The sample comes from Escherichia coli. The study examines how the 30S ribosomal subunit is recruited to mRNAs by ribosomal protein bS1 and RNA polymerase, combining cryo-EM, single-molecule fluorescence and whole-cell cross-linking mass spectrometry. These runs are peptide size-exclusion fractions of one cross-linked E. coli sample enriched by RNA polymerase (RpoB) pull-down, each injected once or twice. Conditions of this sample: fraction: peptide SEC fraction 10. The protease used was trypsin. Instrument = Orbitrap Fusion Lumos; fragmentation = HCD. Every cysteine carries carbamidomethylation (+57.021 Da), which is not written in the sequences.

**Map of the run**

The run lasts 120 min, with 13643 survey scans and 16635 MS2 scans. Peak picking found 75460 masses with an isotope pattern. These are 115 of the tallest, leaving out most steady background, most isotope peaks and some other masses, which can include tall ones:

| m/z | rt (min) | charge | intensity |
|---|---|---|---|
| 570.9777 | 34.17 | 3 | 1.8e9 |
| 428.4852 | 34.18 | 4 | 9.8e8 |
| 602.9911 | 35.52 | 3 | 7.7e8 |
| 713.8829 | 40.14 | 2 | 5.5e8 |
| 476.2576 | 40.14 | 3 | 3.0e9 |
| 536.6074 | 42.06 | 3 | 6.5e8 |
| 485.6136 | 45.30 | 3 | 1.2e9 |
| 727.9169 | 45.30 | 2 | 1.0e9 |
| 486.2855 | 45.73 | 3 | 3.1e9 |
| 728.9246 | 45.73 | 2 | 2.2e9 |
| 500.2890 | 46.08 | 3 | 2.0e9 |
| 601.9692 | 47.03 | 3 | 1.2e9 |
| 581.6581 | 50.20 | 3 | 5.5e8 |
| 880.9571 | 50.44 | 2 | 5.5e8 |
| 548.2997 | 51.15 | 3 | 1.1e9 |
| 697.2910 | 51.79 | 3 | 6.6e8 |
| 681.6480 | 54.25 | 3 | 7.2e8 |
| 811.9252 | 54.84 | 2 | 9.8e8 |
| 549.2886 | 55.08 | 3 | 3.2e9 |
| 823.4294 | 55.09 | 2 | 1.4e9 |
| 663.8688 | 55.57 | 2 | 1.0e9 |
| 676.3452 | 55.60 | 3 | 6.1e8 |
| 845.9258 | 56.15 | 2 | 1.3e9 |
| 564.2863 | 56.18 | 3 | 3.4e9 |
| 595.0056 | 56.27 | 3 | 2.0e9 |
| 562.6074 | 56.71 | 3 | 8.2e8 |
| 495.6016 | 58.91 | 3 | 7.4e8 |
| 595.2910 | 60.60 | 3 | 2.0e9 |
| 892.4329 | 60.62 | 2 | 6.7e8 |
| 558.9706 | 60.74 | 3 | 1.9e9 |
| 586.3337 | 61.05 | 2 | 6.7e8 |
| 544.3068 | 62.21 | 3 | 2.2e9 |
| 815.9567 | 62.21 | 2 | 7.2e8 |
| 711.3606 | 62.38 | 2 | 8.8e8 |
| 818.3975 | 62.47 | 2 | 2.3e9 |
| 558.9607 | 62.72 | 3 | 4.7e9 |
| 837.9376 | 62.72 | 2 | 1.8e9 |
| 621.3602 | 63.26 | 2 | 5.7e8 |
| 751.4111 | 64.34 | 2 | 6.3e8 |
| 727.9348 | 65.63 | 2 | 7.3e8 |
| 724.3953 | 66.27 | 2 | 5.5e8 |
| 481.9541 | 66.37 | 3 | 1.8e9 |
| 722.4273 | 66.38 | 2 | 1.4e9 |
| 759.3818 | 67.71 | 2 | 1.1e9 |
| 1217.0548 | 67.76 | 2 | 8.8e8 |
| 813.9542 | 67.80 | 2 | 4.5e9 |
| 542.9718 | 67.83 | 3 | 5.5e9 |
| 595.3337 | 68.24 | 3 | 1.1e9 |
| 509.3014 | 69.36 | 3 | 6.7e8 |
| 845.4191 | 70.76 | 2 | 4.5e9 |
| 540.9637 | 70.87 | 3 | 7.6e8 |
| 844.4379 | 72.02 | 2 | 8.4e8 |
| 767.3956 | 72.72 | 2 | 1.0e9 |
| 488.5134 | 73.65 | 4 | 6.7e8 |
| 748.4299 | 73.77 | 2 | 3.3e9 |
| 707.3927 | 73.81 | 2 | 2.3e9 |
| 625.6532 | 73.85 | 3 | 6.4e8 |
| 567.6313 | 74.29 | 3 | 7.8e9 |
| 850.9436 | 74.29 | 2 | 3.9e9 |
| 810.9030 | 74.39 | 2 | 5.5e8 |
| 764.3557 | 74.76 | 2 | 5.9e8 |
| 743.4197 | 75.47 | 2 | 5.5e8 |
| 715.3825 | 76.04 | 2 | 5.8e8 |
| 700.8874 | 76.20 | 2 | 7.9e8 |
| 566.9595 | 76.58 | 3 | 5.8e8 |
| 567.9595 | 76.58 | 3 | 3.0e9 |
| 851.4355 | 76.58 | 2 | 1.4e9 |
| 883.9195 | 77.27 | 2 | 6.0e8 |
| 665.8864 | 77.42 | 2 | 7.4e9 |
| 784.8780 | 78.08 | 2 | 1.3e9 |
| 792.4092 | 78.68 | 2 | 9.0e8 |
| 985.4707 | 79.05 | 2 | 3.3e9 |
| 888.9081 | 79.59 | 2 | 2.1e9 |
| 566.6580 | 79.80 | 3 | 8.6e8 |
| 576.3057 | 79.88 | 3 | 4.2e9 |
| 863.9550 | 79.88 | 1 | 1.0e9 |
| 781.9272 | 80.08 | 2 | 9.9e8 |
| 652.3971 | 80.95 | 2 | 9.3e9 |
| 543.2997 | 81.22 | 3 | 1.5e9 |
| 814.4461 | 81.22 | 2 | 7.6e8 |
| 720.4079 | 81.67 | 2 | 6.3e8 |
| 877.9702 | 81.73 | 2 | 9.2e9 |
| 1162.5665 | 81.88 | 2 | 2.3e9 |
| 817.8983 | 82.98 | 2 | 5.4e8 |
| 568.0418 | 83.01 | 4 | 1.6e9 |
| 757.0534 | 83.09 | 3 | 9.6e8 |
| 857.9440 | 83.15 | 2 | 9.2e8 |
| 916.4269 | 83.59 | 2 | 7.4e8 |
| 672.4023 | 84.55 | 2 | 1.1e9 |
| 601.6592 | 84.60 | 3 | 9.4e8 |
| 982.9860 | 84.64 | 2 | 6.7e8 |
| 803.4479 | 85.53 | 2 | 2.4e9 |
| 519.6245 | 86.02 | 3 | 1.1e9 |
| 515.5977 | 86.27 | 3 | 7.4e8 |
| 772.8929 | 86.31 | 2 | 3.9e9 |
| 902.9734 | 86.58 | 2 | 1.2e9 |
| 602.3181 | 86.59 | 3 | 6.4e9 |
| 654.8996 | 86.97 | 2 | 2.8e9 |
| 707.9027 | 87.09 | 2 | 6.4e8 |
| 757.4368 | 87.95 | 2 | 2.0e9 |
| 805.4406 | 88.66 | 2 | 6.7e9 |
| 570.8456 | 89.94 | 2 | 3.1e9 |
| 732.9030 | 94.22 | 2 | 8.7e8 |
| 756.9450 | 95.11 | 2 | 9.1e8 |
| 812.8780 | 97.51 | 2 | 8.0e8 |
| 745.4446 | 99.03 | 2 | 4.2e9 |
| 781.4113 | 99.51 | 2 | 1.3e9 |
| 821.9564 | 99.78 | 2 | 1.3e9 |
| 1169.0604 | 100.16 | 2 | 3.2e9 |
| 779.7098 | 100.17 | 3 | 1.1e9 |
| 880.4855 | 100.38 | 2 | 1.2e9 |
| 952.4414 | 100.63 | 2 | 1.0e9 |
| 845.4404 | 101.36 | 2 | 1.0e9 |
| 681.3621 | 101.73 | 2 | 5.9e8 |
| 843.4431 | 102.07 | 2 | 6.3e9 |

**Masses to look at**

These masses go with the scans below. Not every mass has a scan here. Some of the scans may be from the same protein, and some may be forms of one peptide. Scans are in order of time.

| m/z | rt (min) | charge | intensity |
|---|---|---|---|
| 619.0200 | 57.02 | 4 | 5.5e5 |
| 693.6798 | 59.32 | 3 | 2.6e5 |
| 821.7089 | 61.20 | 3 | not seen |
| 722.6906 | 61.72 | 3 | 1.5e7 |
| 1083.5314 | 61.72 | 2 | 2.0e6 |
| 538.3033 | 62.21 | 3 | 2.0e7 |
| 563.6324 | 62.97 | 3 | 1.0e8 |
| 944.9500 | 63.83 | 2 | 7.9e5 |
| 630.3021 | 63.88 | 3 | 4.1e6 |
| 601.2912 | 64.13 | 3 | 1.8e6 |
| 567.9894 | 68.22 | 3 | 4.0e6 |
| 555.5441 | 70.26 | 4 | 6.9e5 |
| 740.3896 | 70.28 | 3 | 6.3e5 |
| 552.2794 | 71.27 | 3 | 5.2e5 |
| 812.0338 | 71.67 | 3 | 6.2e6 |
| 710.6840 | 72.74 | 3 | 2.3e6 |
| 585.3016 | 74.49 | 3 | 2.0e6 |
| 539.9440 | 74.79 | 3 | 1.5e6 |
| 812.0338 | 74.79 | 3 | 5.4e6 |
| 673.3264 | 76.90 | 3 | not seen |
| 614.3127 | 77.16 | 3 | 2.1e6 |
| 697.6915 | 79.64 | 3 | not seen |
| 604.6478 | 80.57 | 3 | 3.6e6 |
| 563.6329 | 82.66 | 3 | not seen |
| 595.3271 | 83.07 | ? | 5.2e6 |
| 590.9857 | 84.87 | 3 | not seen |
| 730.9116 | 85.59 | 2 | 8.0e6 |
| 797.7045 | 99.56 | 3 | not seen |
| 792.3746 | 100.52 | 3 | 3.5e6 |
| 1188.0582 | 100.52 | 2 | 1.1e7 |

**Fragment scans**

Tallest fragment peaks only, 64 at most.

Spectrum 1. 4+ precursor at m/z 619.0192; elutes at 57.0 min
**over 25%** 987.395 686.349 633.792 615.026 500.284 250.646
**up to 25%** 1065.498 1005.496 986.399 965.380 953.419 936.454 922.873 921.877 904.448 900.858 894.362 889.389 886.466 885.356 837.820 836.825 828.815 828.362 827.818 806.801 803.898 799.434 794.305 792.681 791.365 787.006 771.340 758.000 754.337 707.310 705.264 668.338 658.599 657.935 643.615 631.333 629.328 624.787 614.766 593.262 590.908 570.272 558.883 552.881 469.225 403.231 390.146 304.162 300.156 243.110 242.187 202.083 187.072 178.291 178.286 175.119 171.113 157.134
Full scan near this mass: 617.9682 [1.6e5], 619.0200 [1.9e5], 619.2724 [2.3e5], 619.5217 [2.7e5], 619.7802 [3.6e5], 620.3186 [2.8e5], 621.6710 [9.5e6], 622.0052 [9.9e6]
Possible identities: unknown

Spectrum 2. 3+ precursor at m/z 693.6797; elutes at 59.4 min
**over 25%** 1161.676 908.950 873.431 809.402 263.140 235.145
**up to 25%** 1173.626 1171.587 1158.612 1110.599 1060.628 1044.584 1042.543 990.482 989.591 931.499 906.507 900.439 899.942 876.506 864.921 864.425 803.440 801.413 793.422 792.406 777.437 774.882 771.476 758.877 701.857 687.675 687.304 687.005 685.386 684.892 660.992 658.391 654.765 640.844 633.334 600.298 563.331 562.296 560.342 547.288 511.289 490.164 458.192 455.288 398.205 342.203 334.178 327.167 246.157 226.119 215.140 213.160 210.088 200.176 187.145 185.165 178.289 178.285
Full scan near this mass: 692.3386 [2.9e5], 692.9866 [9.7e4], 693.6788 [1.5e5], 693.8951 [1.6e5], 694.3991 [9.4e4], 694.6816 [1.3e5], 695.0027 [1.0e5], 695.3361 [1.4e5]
Possible identities:
1) VYAQTNEYGFLETPYRK: 99%
Peak labels: a2 at 235.145, b2 at 263.140, b3 at 334.178, y9-NH3²⁺ at 547.288, y4 at 563.331, precursor-H2O³⁺ at 687.675, y11²⁺ at 701.857, y12²⁺ at 758.877, y6 at 793.422, y13²⁺ at 809.402, y14-H2O²⁺ at 864.425, y14-NH3²⁺ at 864.921, y14²⁺ at 873.431, y15-H2O²⁺ at 899.942, y15-NH3²⁺ at 900.439, y7 at 906.507, y15²⁺ at 908.950, y16²⁺ at 990.482, y9 at 1110.599

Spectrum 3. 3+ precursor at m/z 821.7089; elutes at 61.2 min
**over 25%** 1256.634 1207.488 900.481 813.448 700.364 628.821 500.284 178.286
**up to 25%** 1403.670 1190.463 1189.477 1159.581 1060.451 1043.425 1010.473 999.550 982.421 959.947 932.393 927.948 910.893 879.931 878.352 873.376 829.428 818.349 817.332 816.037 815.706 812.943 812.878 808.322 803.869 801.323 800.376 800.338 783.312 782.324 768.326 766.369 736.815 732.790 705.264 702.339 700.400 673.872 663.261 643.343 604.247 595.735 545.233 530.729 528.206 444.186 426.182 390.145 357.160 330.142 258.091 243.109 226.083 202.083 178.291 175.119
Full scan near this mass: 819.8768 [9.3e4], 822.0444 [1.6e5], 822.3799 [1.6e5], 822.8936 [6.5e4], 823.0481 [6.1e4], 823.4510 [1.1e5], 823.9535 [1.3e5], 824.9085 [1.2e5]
Possible identities:
1) SNQNTCINQM(+15.99)PCVSLGE(+14.02)PVER: 90%
Peak labels: y1 at 175.119, b2 at 202.083, internal NQ at 243.109, internal PC at 258.091, b3 at 330.142, internal PCV at 357.160, internal NQM(+15.99) at 390.145, b4 at 444.186, y4 at 500.284, b5-NH3 at 528.206, b5 at 545.233, y11²⁺ at 628.821, y5 at 643.343, y6 at 700.364, y12²⁺ at 702.339, b6 at 705.264, y13²⁺ at 766.369, b7-H2O at 800.338, precursor-CH4SO³⁺ at 800.376, b7-NH3 at 801.323, y7 at 813.448, precursor-H2O³⁺ at 815.706, precursor-NH3³⁺ at 816.037, b7 at 818.349, y15²⁺ at 879.931, y8 at 900.481, y16-CH4SO²⁺ at 927.948, b8 at 932.393, y16²⁺ at 959.947, y9 at 999.550, y17²⁺ at 1010.473, b9-NH3 at 1043.425, b9 at 1060.451, y10 at 1159.581, b10-H2O at 1189.477, b10-NH3 at 1190.463, b10 at 1207.488, y11 at 1256.634, y12 at 1403.670

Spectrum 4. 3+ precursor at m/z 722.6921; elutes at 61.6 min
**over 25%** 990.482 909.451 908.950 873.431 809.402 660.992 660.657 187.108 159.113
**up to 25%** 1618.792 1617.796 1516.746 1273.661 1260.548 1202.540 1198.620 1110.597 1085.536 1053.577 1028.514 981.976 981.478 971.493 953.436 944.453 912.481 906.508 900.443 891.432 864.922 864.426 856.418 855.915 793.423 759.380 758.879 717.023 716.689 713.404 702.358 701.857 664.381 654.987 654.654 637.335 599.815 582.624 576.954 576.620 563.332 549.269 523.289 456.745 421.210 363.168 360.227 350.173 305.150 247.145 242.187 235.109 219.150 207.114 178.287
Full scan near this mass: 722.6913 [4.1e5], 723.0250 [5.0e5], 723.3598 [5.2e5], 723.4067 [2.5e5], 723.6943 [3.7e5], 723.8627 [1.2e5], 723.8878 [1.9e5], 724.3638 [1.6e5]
Compared with scan 2, the neutral mass is about 87.04 Da heavier. Shared peaks include scan 2's y7, y9, y11²⁺, y12²⁺, y13²⁺, y14²⁺, y15²⁺ and y16²⁺. Moved by the same mass: scan 2's b2 to 350.173 (b3 here), b3 to 421.210 (b4 here).
Possible identities:
1) SVYAQTNEYGFLETPYRK: 99%
Peak labels: a2 at 159.113, b2 at 187.108, internal YA-CO at 207.114, internal YA at 235.109, b3 at 350.173, internal YAQ at 363.168, b4 at 421.210, b5 at 549.269, y4 at 563.332, y10²⁺ at 637.335, y16³⁺ at 660.657, y16³⁺+i at 660.992, y5 at 664.381, y11²⁺ at 701.857, y11²⁺+i at 702.358, precursor-H2O³⁺ at 716.689, precursor-H2O³⁺+i at 717.023, y12²⁺ at 758.879, y12²⁺+i at 759.380, y6 at 793.423, y13²⁺ at 809.402, y14-H2O²⁺ at 864.426, y14-NH3²⁺ at 864.922, y14²⁺ at 873.431, y15-NH3²⁺ at 900.443, y7 at 906.508, y15²⁺ at 908.950, y15²⁺+i at 909.451, y16-H2O²⁺ at 981.478, y16-NH3²⁺ at 981.976, y16²⁺ at 990.482, y8 at 1053.577, y9 at 1110.597, b11 at 1260.548, y10 at 1273.661, y12 at 1516.746, y13 at 1617.796, y13+i at 1618.792

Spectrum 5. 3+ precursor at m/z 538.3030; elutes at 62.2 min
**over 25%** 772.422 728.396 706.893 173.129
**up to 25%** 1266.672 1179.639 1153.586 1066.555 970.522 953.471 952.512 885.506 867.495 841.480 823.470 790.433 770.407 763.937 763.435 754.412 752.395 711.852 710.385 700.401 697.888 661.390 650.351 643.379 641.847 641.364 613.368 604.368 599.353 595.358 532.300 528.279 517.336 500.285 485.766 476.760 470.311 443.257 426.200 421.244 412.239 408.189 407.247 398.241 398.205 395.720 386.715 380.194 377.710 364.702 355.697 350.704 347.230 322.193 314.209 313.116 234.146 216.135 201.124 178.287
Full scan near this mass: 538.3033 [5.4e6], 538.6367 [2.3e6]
Possible identities:
1) SLLREEIE(-18.01)GSGILSK: 70%
2) SLLREEIEGS(-18.01)GILSK: 15%
The site of the modification is ambiguous.
Peak labels for the leading candidate: a2 at 173.129, b2 at 201.124, y2-H2O at 216.135, y2 at 234.146, internal E(-18.01)GSG at 313.116, b3 at 314.209, y7-H2O²⁺ at 322.193, y3 at 347.230, b6-H2O²⁺ at 355.697, b6²⁺ at 364.702, y8-H2O²⁺ at 377.710, y8²⁺ at 386.715, b7-H2O²⁺ at 412.239, b7²⁺ at 421.244, y9²⁺ at 443.257, b4 at 470.311, b8²⁺ at 476.760, y5 at 517.336, internal LREE at 528.279, precursor-H2O³⁺ at 532.300, b5 at 599.353, y6 at 604.368, y7-H2O at 643.379, y12²⁺ at 650.351, y7 at 661.390, y13-H2O²⁺ at 697.888, a6 at 700.401, y13²⁺ at 706.893, b6-H2O at 710.385, b6 at 728.396, y8-H2O at 754.412, y14²⁺ at 763.435, y14²⁺+i at 763.937, y8 at 772.422, b7-H2O at 823.470, b7 at 841.480, y9-H2O at 867.495, y9 at 885.506, b8 at 952.512, b11 at 1153.586, b12 at 1266.672

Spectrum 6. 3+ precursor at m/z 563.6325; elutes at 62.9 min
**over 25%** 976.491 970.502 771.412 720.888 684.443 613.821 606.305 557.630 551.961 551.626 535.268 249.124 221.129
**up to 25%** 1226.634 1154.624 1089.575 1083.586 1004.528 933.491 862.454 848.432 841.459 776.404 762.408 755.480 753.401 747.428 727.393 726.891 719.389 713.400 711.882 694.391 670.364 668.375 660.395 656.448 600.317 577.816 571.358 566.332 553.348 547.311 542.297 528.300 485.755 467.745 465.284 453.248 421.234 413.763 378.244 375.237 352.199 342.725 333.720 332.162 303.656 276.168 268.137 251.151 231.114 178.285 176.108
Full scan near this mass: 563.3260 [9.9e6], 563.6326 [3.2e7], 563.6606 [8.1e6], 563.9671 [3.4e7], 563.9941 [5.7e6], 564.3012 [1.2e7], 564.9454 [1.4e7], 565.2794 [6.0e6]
Possible identities:
1) FTTIHIQELACVSR(+14.02): 85%
Peak labels: a2 at 221.129, b2-H2O at 231.114, b2 at 249.124, internal IH at 251.151, y4²⁺ at 268.137, y2 at 276.168, y5²⁺ at 303.656, b3-H2O at 332.162, internal TIH at 352.199, y3 at 375.237, b7²⁺ at 421.234, internal TTIH at 453.248, internal TIHI at 465.284, b8²⁺ at 485.755, y4 at 535.268, b9²⁺ at 542.297, precursor-H2O³⁺ at 557.630, b10²⁺ at 577.816, b5 at 600.317, y5 at 606.305, y10²⁺ at 613.821, y11²⁺ at 670.364, y12-H2O²⁺ at 711.882, b6 at 713.400, y6 at 719.389, y12²⁺ at 720.888, y13-H2O²⁺ at 762.408, y13²⁺ at 771.412, b7 at 841.459, y7 at 848.432, b8 at 970.502, y8 at 976.491, b9 at 1083.586, y9 at 1089.575, b10 at 1154.624, y10 at 1226.634

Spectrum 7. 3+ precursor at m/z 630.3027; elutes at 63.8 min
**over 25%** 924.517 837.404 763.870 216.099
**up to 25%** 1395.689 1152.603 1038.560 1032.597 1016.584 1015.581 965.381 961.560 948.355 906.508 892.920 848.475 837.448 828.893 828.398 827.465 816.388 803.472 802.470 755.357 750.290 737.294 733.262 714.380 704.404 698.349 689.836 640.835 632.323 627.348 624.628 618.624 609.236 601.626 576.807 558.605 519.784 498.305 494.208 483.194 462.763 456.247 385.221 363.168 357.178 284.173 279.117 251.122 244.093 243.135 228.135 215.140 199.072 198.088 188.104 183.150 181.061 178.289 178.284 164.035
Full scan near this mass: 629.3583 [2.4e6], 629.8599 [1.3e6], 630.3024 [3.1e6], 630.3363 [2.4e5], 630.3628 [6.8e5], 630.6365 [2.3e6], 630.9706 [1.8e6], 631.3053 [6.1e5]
Possible identities:
1) SQFMDQNNPLSEITHK: 99%
Peak labels: a2 at 188.104, b2-H2O at 198.088, b2-NH3 at 199.072, internal IT at 215.140, b2 at 216.099, internal EI at 243.135, internal DQ at 244.093, internal FM-CO at 251.122, internal FM at 279.117, y2 at 284.173, b3 at 363.168, y3 at 385.221, y8²⁺ at 462.763, b4 at 494.208, y4 at 498.305, y9²⁺ at 519.784, y14³⁺ at 558.605, y10²⁺ at 576.807, b5 at 609.236, precursor-NH3³⁺ at 624.628, y5 at 627.348, y11-NH3²⁺ at 632.323, y11²⁺ at 640.835, y12-NH3²⁺ at 689.836, y12²⁺ at 698.349, y6 at 714.380, b6 at 737.294, y13-NH3²⁺ at 755.357, y13²⁺ at 763.870, y7 at 827.465, y14-H2O²⁺ at 828.398, y14-NH3²⁺ at 828.893, y14²⁺ at 837.404, y15-NH3²⁺ at 892.920, y8-H2O at 906.508, y8 at 924.517, b8-NH3 at 948.355, b8 at 965.381, y9 at 1038.560, y10 at 1152.603, y12 at 1395.689

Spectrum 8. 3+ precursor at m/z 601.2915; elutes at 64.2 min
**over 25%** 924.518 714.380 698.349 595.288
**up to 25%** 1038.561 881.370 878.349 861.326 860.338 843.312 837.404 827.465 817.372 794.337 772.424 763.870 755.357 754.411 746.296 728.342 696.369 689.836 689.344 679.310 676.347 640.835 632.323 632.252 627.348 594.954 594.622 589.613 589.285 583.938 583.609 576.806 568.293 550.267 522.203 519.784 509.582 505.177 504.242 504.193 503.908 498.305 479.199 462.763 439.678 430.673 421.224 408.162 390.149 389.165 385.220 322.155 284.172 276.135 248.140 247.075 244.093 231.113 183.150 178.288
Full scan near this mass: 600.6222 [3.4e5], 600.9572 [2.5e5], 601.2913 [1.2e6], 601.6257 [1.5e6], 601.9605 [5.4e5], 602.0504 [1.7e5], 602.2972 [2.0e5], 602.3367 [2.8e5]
Relative to scan 7, this peptide measures about 87.03 Da lighter. The peaks in common include scan 7's y8²⁺, y9, y9²⁺, y10²⁺, y11²⁺, y12²⁺, y13²⁺ and y14²⁺. Shifted by that mass: that scan's b3 to 276.135 (b2 here), b5 to 522.203 (b4 here), b8 to 878.349 (b7 here).
Possible identities:
1) QFMDQNNPLSEITHK: 99%
Peak labels: internal DQ at 244.093, internal MD at 247.075, a2 at 248.140, b2 at 276.135, y2 at 284.172, y3 at 385.220, b3-H2O at 389.165, b3-NH3 at 390.149, y8²⁺ at 462.763, y4 at 498.305, b4-H2O at 504.193, b4-NH3 at 505.177, y13³⁺ at 509.582, y9²⁺ at 519.784, b4 at 522.203, y10-NH3²⁺ at 568.293, y10²⁺ at 576.806, precursor-H2O³⁺ at 595.288, y5 at 627.348, b5-H2O at 632.252, y11-NH3²⁺ at 632.323, y11²⁺ at 640.835, y12-H2O²⁺ at 689.344, y12-NH3²⁺ at 689.836, y6-H2O at 696.369, y12²⁺ at 698.349, y6 at 714.380, b6-H2O at 746.296, y13-NH3²⁺ at 755.357, y13²⁺ at 763.870, y7 at 827.465, y14²⁺ at 837.404, b7-H2O at 860.338, b7-NH3 at 861.326, b7 at 878.349, y8 at 924.518, y9 at 1038.561

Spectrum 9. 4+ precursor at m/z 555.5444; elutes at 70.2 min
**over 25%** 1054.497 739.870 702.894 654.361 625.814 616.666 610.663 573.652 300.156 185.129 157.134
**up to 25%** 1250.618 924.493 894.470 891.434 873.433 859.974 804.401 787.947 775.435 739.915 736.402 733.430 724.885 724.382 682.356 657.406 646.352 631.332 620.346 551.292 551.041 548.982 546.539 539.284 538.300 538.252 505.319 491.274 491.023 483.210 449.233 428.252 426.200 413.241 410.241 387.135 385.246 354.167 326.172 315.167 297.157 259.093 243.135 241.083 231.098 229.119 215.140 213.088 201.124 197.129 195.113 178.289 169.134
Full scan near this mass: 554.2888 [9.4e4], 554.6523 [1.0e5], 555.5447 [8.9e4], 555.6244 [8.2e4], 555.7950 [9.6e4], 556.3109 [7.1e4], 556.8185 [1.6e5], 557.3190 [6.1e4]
Possible identities:
1) EEIEGSGILSKDDIIDVMKK: 90%
Peak labels: y3-NH3²⁺ at 195.113, a2 at 231.098, b2-H2O at 241.083, b2 at 259.093, internal IEG at 300.156, internal GSGI at 315.167, b3-H2O at 354.167, b4-H2O at 483.210, y18⁴⁺ at 491.023, y18⁴⁺+i at 491.274, y4 at 505.319, precursor-H2O⁴⁺ at 551.041, precursor-NH3⁴⁺ at 551.292, y16³⁺ at 573.652, y17³⁺ at 616.666, y5 at 620.346, y11²⁺ at 646.352, y18³⁺ at 654.361, y12²⁺ at 702.894, y6 at 733.430, y14²⁺ at 787.947, y16²⁺ at 859.974, y17²⁺ at 924.493

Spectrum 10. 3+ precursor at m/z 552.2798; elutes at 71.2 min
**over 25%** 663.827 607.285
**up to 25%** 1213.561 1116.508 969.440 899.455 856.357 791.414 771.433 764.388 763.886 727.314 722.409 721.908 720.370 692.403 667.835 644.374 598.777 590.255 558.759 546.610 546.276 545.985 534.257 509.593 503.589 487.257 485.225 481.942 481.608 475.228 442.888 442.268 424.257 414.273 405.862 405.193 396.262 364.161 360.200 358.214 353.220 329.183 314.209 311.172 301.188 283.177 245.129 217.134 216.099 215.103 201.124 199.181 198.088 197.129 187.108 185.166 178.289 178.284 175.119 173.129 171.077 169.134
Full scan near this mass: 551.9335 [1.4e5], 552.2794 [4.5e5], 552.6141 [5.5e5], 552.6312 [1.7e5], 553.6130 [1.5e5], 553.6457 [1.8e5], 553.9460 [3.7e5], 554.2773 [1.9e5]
Possible identities:
1) GASLIPFLEHDDANR: 99%
Peak labels: internal SL-CO at 173.129, y1 at 175.119, b3-H2O at 198.088, internal SL at 201.124, b3 at 216.099, internal PF-CO at 217.134, internal PF at 245.129, a4 at 301.188, b4-H2O at 311.172, internal SLI at 314.209, b4 at 329.183, internal IPF at 358.214, y3 at 360.200, y6²⁺ at 364.161, a5 at 414.273, b5-H2O at 424.257, b5 at 442.268, y4 at 475.228, y8²⁺ at 485.225, internal PFLE at 487.257, y13³⁺ at 509.593, precursor-H2O³⁺ at 546.276, precursor-H2O³⁺+i at 546.610, y9²⁺ at 558.759, y5 at 590.255, y10-NH3²⁺ at 598.777, y10²⁺ at 607.285, y11²⁺ at 663.827, y12²⁺ at 720.370, y6 at 727.314, y13²⁺ at 763.886, y13²⁺+i at 764.388, y7 at 856.357, y8 at 969.440, y9 at 1116.508, y10 at 1213.561

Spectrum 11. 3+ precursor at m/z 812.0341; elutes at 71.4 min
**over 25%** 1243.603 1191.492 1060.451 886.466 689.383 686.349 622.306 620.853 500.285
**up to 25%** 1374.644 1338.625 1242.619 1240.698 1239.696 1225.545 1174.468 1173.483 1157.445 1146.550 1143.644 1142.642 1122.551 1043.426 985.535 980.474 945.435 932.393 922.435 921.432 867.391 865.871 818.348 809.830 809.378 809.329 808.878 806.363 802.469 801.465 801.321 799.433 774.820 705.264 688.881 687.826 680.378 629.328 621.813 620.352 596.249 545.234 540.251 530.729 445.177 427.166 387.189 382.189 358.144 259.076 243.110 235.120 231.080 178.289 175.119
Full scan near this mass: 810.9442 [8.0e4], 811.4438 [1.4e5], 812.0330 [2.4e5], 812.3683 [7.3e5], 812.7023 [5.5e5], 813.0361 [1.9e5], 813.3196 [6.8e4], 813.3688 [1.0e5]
Possible identities: unknown

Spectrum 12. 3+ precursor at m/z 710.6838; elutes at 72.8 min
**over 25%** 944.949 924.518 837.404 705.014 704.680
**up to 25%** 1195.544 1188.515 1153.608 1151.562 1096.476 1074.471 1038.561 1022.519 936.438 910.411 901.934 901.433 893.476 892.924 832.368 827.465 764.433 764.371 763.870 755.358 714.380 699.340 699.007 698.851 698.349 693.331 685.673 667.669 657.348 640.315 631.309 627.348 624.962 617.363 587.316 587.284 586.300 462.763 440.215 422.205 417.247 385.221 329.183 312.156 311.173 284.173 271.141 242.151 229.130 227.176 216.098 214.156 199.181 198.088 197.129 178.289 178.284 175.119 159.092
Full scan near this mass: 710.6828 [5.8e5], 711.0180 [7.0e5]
Relative to scan 7, this peptide measures about 241.14 Da heavier. The peaks in common include that scan's y6, y7, y8, y8²⁺, y9, y12²⁺, y13²⁺ and y14²⁺.
Possible identities:
1) QLSQFMDQNNPLSEITHK: 99%
Peak labels: internal SQ-H2O at 198.088, a2 at 214.156, internal SQ at 216.098, b2 at 242.151, y2 at 284.173, b3-H2O at 311.173, b3-NH3 at 312.156, b3 at 329.183, y3 at 385.221, b4-NH3 at 440.215, y8²⁺ at 462.763, b5-H2O at 586.300, b5-NH3 at 587.284, y5 at 627.348, y12²⁺ at 698.349, y12²⁺+i at 698.851, precursor-H2O³⁺ at 704.680, precursor-NH3³⁺ at 705.014, y6 at 714.380, y13-NH3²⁺ at 755.358, y13²⁺ at 763.870, y13²⁺+i at 764.371, y7 at 827.465, b7-H2O at 832.368, y14²⁺ at 837.404, y15-NH3²⁺ at 892.924, y15²⁺ at 901.433, y15²⁺+i at 901.934, y8 at 924.518, y16-NH3²⁺ at 936.438, y16²⁺ at 944.949, y9 at 1038.561, b9-H2O at 1074.471, b10-H2O at 1188.515

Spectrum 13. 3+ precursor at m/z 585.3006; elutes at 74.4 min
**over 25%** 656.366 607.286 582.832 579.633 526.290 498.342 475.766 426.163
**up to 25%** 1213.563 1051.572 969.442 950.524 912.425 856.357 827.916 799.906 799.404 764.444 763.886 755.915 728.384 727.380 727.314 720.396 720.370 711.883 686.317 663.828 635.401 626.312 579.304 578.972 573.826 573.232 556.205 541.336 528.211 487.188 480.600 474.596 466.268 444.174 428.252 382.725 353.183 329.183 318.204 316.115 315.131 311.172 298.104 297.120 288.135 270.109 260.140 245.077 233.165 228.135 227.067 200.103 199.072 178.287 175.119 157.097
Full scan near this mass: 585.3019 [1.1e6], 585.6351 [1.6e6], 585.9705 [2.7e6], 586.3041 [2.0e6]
Relative to scan 10, the neutral mass is about 99.06 Da heavier. Shared peaks include scan 10's y6, y7, y8, y10, y10²⁺, y11²⁺, y12²⁺ and y13²⁺. Shifted by that mass: that scan's b4 to 428.252 (b5 here), b5 to 541.336 (b6 here).
Possible identities:
1) VGASLIPFLEHDDANR: 99%
Peak labels: b2 at 157.097, y1 at 175.119, b3 at 228.135, internal GASL at 329.183, b5 at 428.252, b6 at 541.336, y5-NH3 at 573.232, b11-H2O²⁺ at 573.826, precursor-H2O³⁺ at 579.304, b11²⁺ at 582.832, y10²⁺ at 607.286, y11²⁺ at 663.828, y12²⁺ at 720.370, y6 at 727.314, y13²⁺ at 763.886, y14²⁺ at 799.404, y14²⁺+i at 799.906, y15²⁺ at 827.916, y7 at 856.357, y8 at 969.442, y10 at 1213.563

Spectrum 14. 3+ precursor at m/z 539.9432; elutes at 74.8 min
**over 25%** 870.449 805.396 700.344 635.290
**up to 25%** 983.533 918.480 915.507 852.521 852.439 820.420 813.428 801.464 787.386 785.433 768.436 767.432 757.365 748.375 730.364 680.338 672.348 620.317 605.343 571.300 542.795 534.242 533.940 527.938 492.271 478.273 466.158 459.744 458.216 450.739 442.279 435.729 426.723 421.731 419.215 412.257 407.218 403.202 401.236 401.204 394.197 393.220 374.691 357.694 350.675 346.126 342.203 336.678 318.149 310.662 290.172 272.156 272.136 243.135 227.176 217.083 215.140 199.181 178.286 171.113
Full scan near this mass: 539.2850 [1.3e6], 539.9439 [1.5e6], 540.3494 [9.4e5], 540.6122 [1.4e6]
Possible identities:
1) DRWLELGLTDEE(+14.02)K: 85%
Peak labels: internal LG at 171.113, internal LT at 215.140, internal TD at 217.083, internal LE at 243.135, b2 at 272.136, y2 at 290.172, y5²⁺ at 318.149, internal TDE at 346.126, b5²⁺ at 350.675, y6²⁺ at 374.691, y7-H2O²⁺ at 394.197, y3-H2O at 401.204, y7²⁺ at 403.202, b6²⁺ at 407.218, y3 at 419.215, b7-H2O²⁺ at 426.723, b7²⁺ at 435.729, y8-H2O²⁺ at 450.739, b3 at 458.216, y8²⁺ at 459.744, b8²⁺ at 492.271, precursor-H2O³⁺ at 533.940, y4 at 534.242, b9²⁺ at 542.795, b4 at 571.300, y5 at 635.290, a5 at 672.348, b5 at 700.344, y6-H2O at 730.364, y6 at 748.375, a6 at 785.433, y7-H2O at 787.386, y7 at 805.396, b6 at 813.428, b7-H2O at 852.439, b7 at 870.449, y8 at 918.480, b8 at 983.533

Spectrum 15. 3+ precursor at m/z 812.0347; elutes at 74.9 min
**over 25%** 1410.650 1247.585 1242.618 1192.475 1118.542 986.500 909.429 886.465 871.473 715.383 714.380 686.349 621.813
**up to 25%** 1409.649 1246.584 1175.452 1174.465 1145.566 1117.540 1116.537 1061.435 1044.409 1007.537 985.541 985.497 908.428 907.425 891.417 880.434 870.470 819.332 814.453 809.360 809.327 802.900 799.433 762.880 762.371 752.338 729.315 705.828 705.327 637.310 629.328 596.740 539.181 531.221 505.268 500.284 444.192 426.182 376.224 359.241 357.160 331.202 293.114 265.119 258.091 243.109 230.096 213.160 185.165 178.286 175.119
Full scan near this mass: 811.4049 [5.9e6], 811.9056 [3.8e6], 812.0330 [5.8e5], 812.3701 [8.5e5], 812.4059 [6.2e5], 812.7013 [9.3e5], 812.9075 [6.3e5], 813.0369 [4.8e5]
Possible identities:
1) SN(+0.98)QNTCINQMPCVSLGEPVER: 40%
2) SNQN(+0.98)TCINQMPCVSLGEPVER: 40%
The site of the modification is ambiguous.
Peak labels for the leading candidate: y1 at 175.119, internal QMP at 357.160, internal PCVS at 444.192, y4 at 500.284, y11²⁺ at 621.813, y5 at 629.328, y6 at 686.349, y7 at 799.433, b7 at 819.332, y8 at 886.465, y9 at 985.541, b9-NH3 at 1044.409, b9 at 1061.435, y10 at 1145.566, b10-H2O at 1174.465, b10-NH3 at 1175.452, b10 at 1192.475, y11 at 1242.618

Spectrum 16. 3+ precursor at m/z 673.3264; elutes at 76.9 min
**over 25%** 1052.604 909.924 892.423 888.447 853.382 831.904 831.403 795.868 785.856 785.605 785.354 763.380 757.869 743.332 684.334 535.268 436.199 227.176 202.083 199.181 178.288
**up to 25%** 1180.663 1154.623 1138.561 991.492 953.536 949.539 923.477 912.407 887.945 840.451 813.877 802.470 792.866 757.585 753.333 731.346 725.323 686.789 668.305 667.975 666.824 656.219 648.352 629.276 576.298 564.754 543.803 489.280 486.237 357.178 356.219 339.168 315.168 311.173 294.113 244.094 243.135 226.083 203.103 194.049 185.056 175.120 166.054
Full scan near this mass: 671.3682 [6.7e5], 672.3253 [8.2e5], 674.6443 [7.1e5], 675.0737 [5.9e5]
Possible identities:
1) ENLFFSEDRYDLSAVGR: 90%
Peak labels: y1 at 175.120, b2-H2O at 226.083, b2 at 244.094, b3-H2O at 339.168, b3 at 357.178, b4-H2O at 486.237, y5 at 489.280, y10²⁺ at 576.298, y12²⁺ at 684.334, y13²⁺ at 757.869, y14²⁺ at 831.403, y14²⁺+i at 831.904, y15²⁺ at 887.945, y15²⁺+i at 888.447

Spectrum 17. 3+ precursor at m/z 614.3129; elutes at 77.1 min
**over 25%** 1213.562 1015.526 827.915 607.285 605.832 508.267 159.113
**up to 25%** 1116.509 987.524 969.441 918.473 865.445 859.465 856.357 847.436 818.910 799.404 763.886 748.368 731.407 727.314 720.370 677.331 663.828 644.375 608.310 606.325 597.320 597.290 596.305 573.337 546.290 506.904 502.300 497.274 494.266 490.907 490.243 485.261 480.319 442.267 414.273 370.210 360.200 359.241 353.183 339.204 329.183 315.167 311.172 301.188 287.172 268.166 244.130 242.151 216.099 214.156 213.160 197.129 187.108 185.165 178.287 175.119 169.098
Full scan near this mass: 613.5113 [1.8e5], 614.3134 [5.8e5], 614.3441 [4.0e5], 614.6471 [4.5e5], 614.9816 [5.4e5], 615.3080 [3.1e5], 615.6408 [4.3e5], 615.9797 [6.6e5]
Compared with scan 13, this peptide measures about 87.04 Da heavier. Shared peaks include scan 13's y8, y10, y10²⁺, y11²⁺, y12²⁺, y13²⁺, y14²⁺ and y15²⁺. Shifted by that mass: scan 13's b2 to 244.130 (b3 here), b3 to 315.167 (b4 here).
Possible identities:
1) SVGASLIPFLEHDDANR: 99%
Peak labels: a2 at 159.113, b2-H2O at 169.098, y1 at 175.119, b2 at 187.108, internal GAS at 216.099, b3 at 244.130, a4 at 287.172, b4 at 315.167, internal GASL at 329.183, y3 at 360.200, b6-H2O at 497.274, y10²⁺ at 607.285, precursor-H2O³⁺ at 608.310, y11²⁺ at 663.828, y12²⁺ at 720.370, y6 at 727.314, y13²⁺ at 763.886, y14²⁺ at 799.404, y15-H2O²⁺ at 818.910, y15²⁺ at 827.915, y7 at 856.357, y8 at 969.441, y9 at 1116.509, y10 at 1213.562

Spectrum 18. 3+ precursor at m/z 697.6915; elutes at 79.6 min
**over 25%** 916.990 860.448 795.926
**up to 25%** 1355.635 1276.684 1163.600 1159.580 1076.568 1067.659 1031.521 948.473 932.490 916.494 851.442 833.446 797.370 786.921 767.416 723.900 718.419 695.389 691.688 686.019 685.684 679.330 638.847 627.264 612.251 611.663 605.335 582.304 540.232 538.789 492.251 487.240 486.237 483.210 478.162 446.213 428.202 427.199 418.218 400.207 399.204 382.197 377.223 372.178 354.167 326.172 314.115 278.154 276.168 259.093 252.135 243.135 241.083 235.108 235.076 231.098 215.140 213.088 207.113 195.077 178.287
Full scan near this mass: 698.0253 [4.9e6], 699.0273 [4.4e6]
Relative to scan 9, the neutral mass is about 128.10 Da lighter. Recurring here: scan 9's b2. Shifted by that mass, divided by the ion's charge: scan 9's y4 to 377.223 (y3 here), y5 to 492.251 (y4 here), y6 to 605.335 (y5 here), y11²⁺ to 582.304 (y10²⁺ here), y12²⁺ to 638.847 (y11²⁺ here).
Possible identities:
1) EEIEGSGILSKDDIIDVMK: 99%
Peak labels: internal EI-CO at 215.140, a2 at 231.098, b2-H2O at 241.083, internal EI at 243.135, b2 at 259.093, y2 at 278.154, b3-H2O at 354.167, b3 at 372.178, y3 at 377.223, b4-H2O at 483.210, y4 at 492.251, y9²⁺ at 538.789, b5-H2O at 540.232, y10²⁺ at 582.304, y5 at 605.335, y17³⁺ at 611.663, b6-H2O at 627.264, y11²⁺ at 638.847, precursor-H2O³⁺ at 691.688, y12²⁺ at 695.389, y6 at 718.419, y13²⁺ at 723.900, y14²⁺ at 767.416, y15-H2O²⁺ at 786.921, y15²⁺ at 795.926, b8-H2O at 797.370, y7 at 833.446, y16-H2O²⁺ at 851.442, y16²⁺ at 860.448, y17²⁺ at 916.990, y8 at 948.473, y9 at 1076.568, y10 at 1163.600, y11 at 1276.684, b13-H2O at 1355.635

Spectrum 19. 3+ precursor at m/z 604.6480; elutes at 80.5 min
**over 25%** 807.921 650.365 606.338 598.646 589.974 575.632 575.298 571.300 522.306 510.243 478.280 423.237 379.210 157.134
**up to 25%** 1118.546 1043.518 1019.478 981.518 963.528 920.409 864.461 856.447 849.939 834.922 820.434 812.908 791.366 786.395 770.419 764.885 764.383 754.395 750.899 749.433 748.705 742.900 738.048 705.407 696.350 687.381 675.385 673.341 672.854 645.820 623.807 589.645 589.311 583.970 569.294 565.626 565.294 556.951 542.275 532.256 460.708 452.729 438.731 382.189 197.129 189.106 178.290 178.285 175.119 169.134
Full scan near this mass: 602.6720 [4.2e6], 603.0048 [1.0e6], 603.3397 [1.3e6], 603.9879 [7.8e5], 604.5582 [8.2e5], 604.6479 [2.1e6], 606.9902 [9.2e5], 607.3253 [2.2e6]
Possible identities:
1) VPNGVSGTVIDVQVFTR with an aluminium ion in place of three protons (+23.958 Da); the site is not settled: 40%
Peak labels: a2 at 169.134, y1 at 175.119, b2 at 197.129, y3 at 423.237, y4 at 522.306, y9-NH3²⁺ at 542.275, precursor-H2O³⁺ at 598.646, y5 at 650.365, y12²⁺ at 673.341, y6 at 749.433

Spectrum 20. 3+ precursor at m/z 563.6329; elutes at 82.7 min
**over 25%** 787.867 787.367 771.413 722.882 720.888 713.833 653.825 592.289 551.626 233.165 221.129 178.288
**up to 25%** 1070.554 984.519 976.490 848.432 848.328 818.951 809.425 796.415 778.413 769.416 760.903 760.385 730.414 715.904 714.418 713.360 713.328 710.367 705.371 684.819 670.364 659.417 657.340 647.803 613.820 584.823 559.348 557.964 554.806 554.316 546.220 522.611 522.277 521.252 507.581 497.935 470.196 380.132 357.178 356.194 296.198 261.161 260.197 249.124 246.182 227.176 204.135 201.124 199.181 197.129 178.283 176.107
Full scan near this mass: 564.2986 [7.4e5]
Same precursor as scan 6, but 20 min later. A modification may sit on another residue here, which would move the fragments between the two sites. Recurring here: that scan's b2, y7, y8, y10²⁺, y11²⁺, y12²⁺ and y13²⁺.
Possible identities:
1) FTTIHIQE(+14.02)LACVSR: 90%
Peak labels: a2 at 221.129, b2 at 249.124, y4 at 521.252, b10²⁺ at 584.823, y5 at 592.289, y10²⁺ at 613.820, y11²⁺ at 670.364, y6 at 705.371, y12²⁺ at 720.888, y13²⁺ at 771.413, y7 at 848.432, y8 at 976.490, b8 at 984.519

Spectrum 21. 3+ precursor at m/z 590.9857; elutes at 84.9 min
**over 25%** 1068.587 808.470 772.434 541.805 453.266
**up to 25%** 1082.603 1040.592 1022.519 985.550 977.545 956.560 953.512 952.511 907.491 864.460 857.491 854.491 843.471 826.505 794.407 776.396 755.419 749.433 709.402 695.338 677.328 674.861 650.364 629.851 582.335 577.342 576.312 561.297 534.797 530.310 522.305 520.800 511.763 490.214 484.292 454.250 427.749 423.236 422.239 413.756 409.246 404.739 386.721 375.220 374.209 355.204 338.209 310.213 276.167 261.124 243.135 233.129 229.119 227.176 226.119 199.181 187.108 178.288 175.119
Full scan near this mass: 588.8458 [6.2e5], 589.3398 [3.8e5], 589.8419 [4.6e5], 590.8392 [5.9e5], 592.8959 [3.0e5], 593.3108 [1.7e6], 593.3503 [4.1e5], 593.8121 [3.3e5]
Possible identities:
1) VPN(-17.03)GVSGTVIDVQVFTR: 65%
Peak labels: y1 at 175.119, y2 at 276.167, y6²⁺ at 375.220, y3 at 423.236, y4 at 522.305, y5 at 650.364, b8-H2O at 677.328, b8 at 695.338, y6 at 749.433, b9-H2O at 776.396, b9 at 794.407, y7 at 864.460, b10 at 907.491, y8 at 977.545, b11 at 1022.519

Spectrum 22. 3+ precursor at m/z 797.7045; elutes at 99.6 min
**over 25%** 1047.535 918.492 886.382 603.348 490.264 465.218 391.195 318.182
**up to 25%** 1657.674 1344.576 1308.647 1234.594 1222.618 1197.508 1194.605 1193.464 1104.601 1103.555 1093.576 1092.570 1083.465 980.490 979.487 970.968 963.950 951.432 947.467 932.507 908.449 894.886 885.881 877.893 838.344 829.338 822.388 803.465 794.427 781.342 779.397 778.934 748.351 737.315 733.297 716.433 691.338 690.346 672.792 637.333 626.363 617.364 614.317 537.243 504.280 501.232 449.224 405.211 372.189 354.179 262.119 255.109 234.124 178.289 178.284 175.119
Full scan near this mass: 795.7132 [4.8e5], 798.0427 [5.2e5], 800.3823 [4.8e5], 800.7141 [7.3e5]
Possible identities:
1) VAFM(+15.99)PWN(+0.98)GYNFEDSILVSER: 95%
Peak labels: y1 at 175.119, internal NF-CO at 234.124, internal NF at 262.119, b3 at 318.182, y3 at 391.195, b4 at 465.218, y4 at 490.264, y5 at 603.348, y6 at 716.433, internal PWN(+0.98)GYN at 733.297, b6 at 748.351, y7 at 803.465, y14²⁺ at 822.388, y8 at 918.492, y16²⁺ at 963.950, y9 at 1047.535, b9 at 1083.465, y10 at 1194.605, b10 at 1197.508, y11 at 1308.647, b11 at 1344.576, b14-H2O at 1657.674

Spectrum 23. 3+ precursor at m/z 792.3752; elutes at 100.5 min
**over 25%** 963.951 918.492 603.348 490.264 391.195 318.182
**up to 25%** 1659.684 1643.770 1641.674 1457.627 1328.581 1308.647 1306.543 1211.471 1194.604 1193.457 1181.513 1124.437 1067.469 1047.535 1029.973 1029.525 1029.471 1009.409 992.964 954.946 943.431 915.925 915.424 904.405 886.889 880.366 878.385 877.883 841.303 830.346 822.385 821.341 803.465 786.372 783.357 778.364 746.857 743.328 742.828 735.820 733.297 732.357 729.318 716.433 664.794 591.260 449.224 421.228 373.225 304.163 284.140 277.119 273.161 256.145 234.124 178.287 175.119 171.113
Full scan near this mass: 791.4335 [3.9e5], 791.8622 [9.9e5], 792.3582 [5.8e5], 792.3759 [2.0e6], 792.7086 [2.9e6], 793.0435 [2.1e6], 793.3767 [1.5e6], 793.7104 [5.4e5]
Compared with scan 22, the neutral mass is about 15.99 Da lighter. Shared peaks include scan 22's y6, y7, y8, y9, y10, y11, y14²⁺ and y16²⁺. Moved by the same mass: scan 22's b4 to 449.224, b6 to 732.357, b9 to 1067.469, b10 to 1181.513, b11 to 1328.581.
Possible identities:
1) VAFMPWN(+0.98)GYNFEDSILVSER: 95%
Peak labels: b2 at 171.113, y1 at 175.119, internal PW-CO at 256.145, internal FE at 277.119, internal PW at 284.140, y2 at 304.163, b3 at 318.182, y3 at 391.195, a4 at 421.228, b4 at 449.224, y4 at 490.264, y5 at 603.348, y6 at 716.433, b6 at 732.357, internal PWN(+0.98)GYN at 733.297, precursor-H2O³⁺ at 786.372, y7 at 803.465, y14²⁺ at 822.385, b8 at 904.405, y15²⁺ at 915.424, y15²⁺+i at 915.925, y8 at 918.492, y16-H2O²⁺ at 954.946, y16²⁺ at 963.951, y17²⁺ at 1029.471, y9-H2O at 1029.525, y17²⁺+i at 1029.973, y9 at 1047.535, b9 at 1067.469, b10 at 1181.513, y10 at 1194.604, y11 at 1308.647, b11 at 1328.581, b12 at 1457.627, b14-H2O at 1641.674, y14 at 1643.770, b14 at 1659.684

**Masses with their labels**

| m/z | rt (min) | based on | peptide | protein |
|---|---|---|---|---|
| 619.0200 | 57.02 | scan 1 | unlabelled | - |
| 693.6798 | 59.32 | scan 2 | VYAQTNEYGFLETPYRK | rpoB |
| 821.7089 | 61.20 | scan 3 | SNQNTCINQM(+15.99)PCVSLGE(+14.02)PVER | rpoB |
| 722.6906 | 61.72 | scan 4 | SVYAQTNEYGFLETPYRK | rpoB |
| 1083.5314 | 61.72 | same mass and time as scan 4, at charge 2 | SVYAQTNEYGFLETPYRK | rpoB |
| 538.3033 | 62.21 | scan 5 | SLLREEIE(-18.01)GSGILSK (site uncertain) | rpoB |
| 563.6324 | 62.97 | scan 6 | FTTIHIQELACVSR(+14.02) | rpoB |
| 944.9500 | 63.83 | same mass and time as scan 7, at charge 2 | SQFMDQNNPLSEITHK | rpoB |
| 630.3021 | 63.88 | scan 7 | SQFMDQNNPLSEITHK | rpoB |
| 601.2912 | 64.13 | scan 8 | QFMDQNNPLSEITHK | rpoB |
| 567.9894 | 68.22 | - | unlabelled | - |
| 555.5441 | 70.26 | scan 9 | EEIEGSGILSKDDIIDVMKK | rpoB |
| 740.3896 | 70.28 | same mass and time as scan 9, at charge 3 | EEIEGSGILSKDDIIDVMKK | rpoB |
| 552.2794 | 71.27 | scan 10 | GASLIPFLEHDDANR | rpoB |
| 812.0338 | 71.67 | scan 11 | unlabelled | - |
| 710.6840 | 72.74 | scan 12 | QLSQFMDQNNPLSEITHK | rpoB |
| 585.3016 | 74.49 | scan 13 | VGASLIPFLEHDDANR | rpoB |
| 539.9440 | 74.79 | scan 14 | DRWLELGLTDEE(+14.02)K | rpoB |
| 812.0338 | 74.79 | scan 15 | SN(+0.98)QNTCINQMPCVSLGEPVER (site uncertain) | rpoB |
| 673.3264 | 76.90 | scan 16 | ENLFFSEDRYDLSAVGR | rpoB |
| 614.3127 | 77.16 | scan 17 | SVGASLIPFLEHDDANR | rpoB |
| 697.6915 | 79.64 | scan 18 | EEIEGSGILSKDDIIDVMK | rpoB |
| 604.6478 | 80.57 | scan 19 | VPNGVSGTVIDVQVFTR and an aluminium ion in place of three protons (+23.958 Da), position not fixed by the fragments (only a guess) | rpoB, if the peptide is right |
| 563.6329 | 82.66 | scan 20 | FTTIHIQE(+14.02)LACVSR | rpoB |
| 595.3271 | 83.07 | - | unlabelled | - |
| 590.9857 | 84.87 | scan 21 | VPN(-17.03)GVSGTVIDVQVFTR (uncertain) | rpoB, if the peptide is right |
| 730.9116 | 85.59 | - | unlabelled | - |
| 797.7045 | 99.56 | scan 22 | VAFM(+15.99)PWN(+0.98)GYNFEDSILVSER | rpoB |
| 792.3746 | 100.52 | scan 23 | VAFMPWN(+0.98)GYNFEDSILVSER | rpoB |
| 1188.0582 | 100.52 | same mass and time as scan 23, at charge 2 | VAFMPWN(+0.98)GYNFEDSILVSER | rpoB |

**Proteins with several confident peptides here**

- Scans 2, 3, 4, 5, 6, 7, 8, 9, 10, 12, 13, 14, 15, 16, 17, 18, 20, 22 and 23: 16 peptides of DNA-directed RNA polymerase subunit beta (rpoB, P0A8V4). These scans cover residues 386-402, 408-431, 510-527, 576-593, 662-678, 759-779, 802-821, 828-841 and 995-1007 of its 1342 residues. Scans 19 and 21 may belong here too.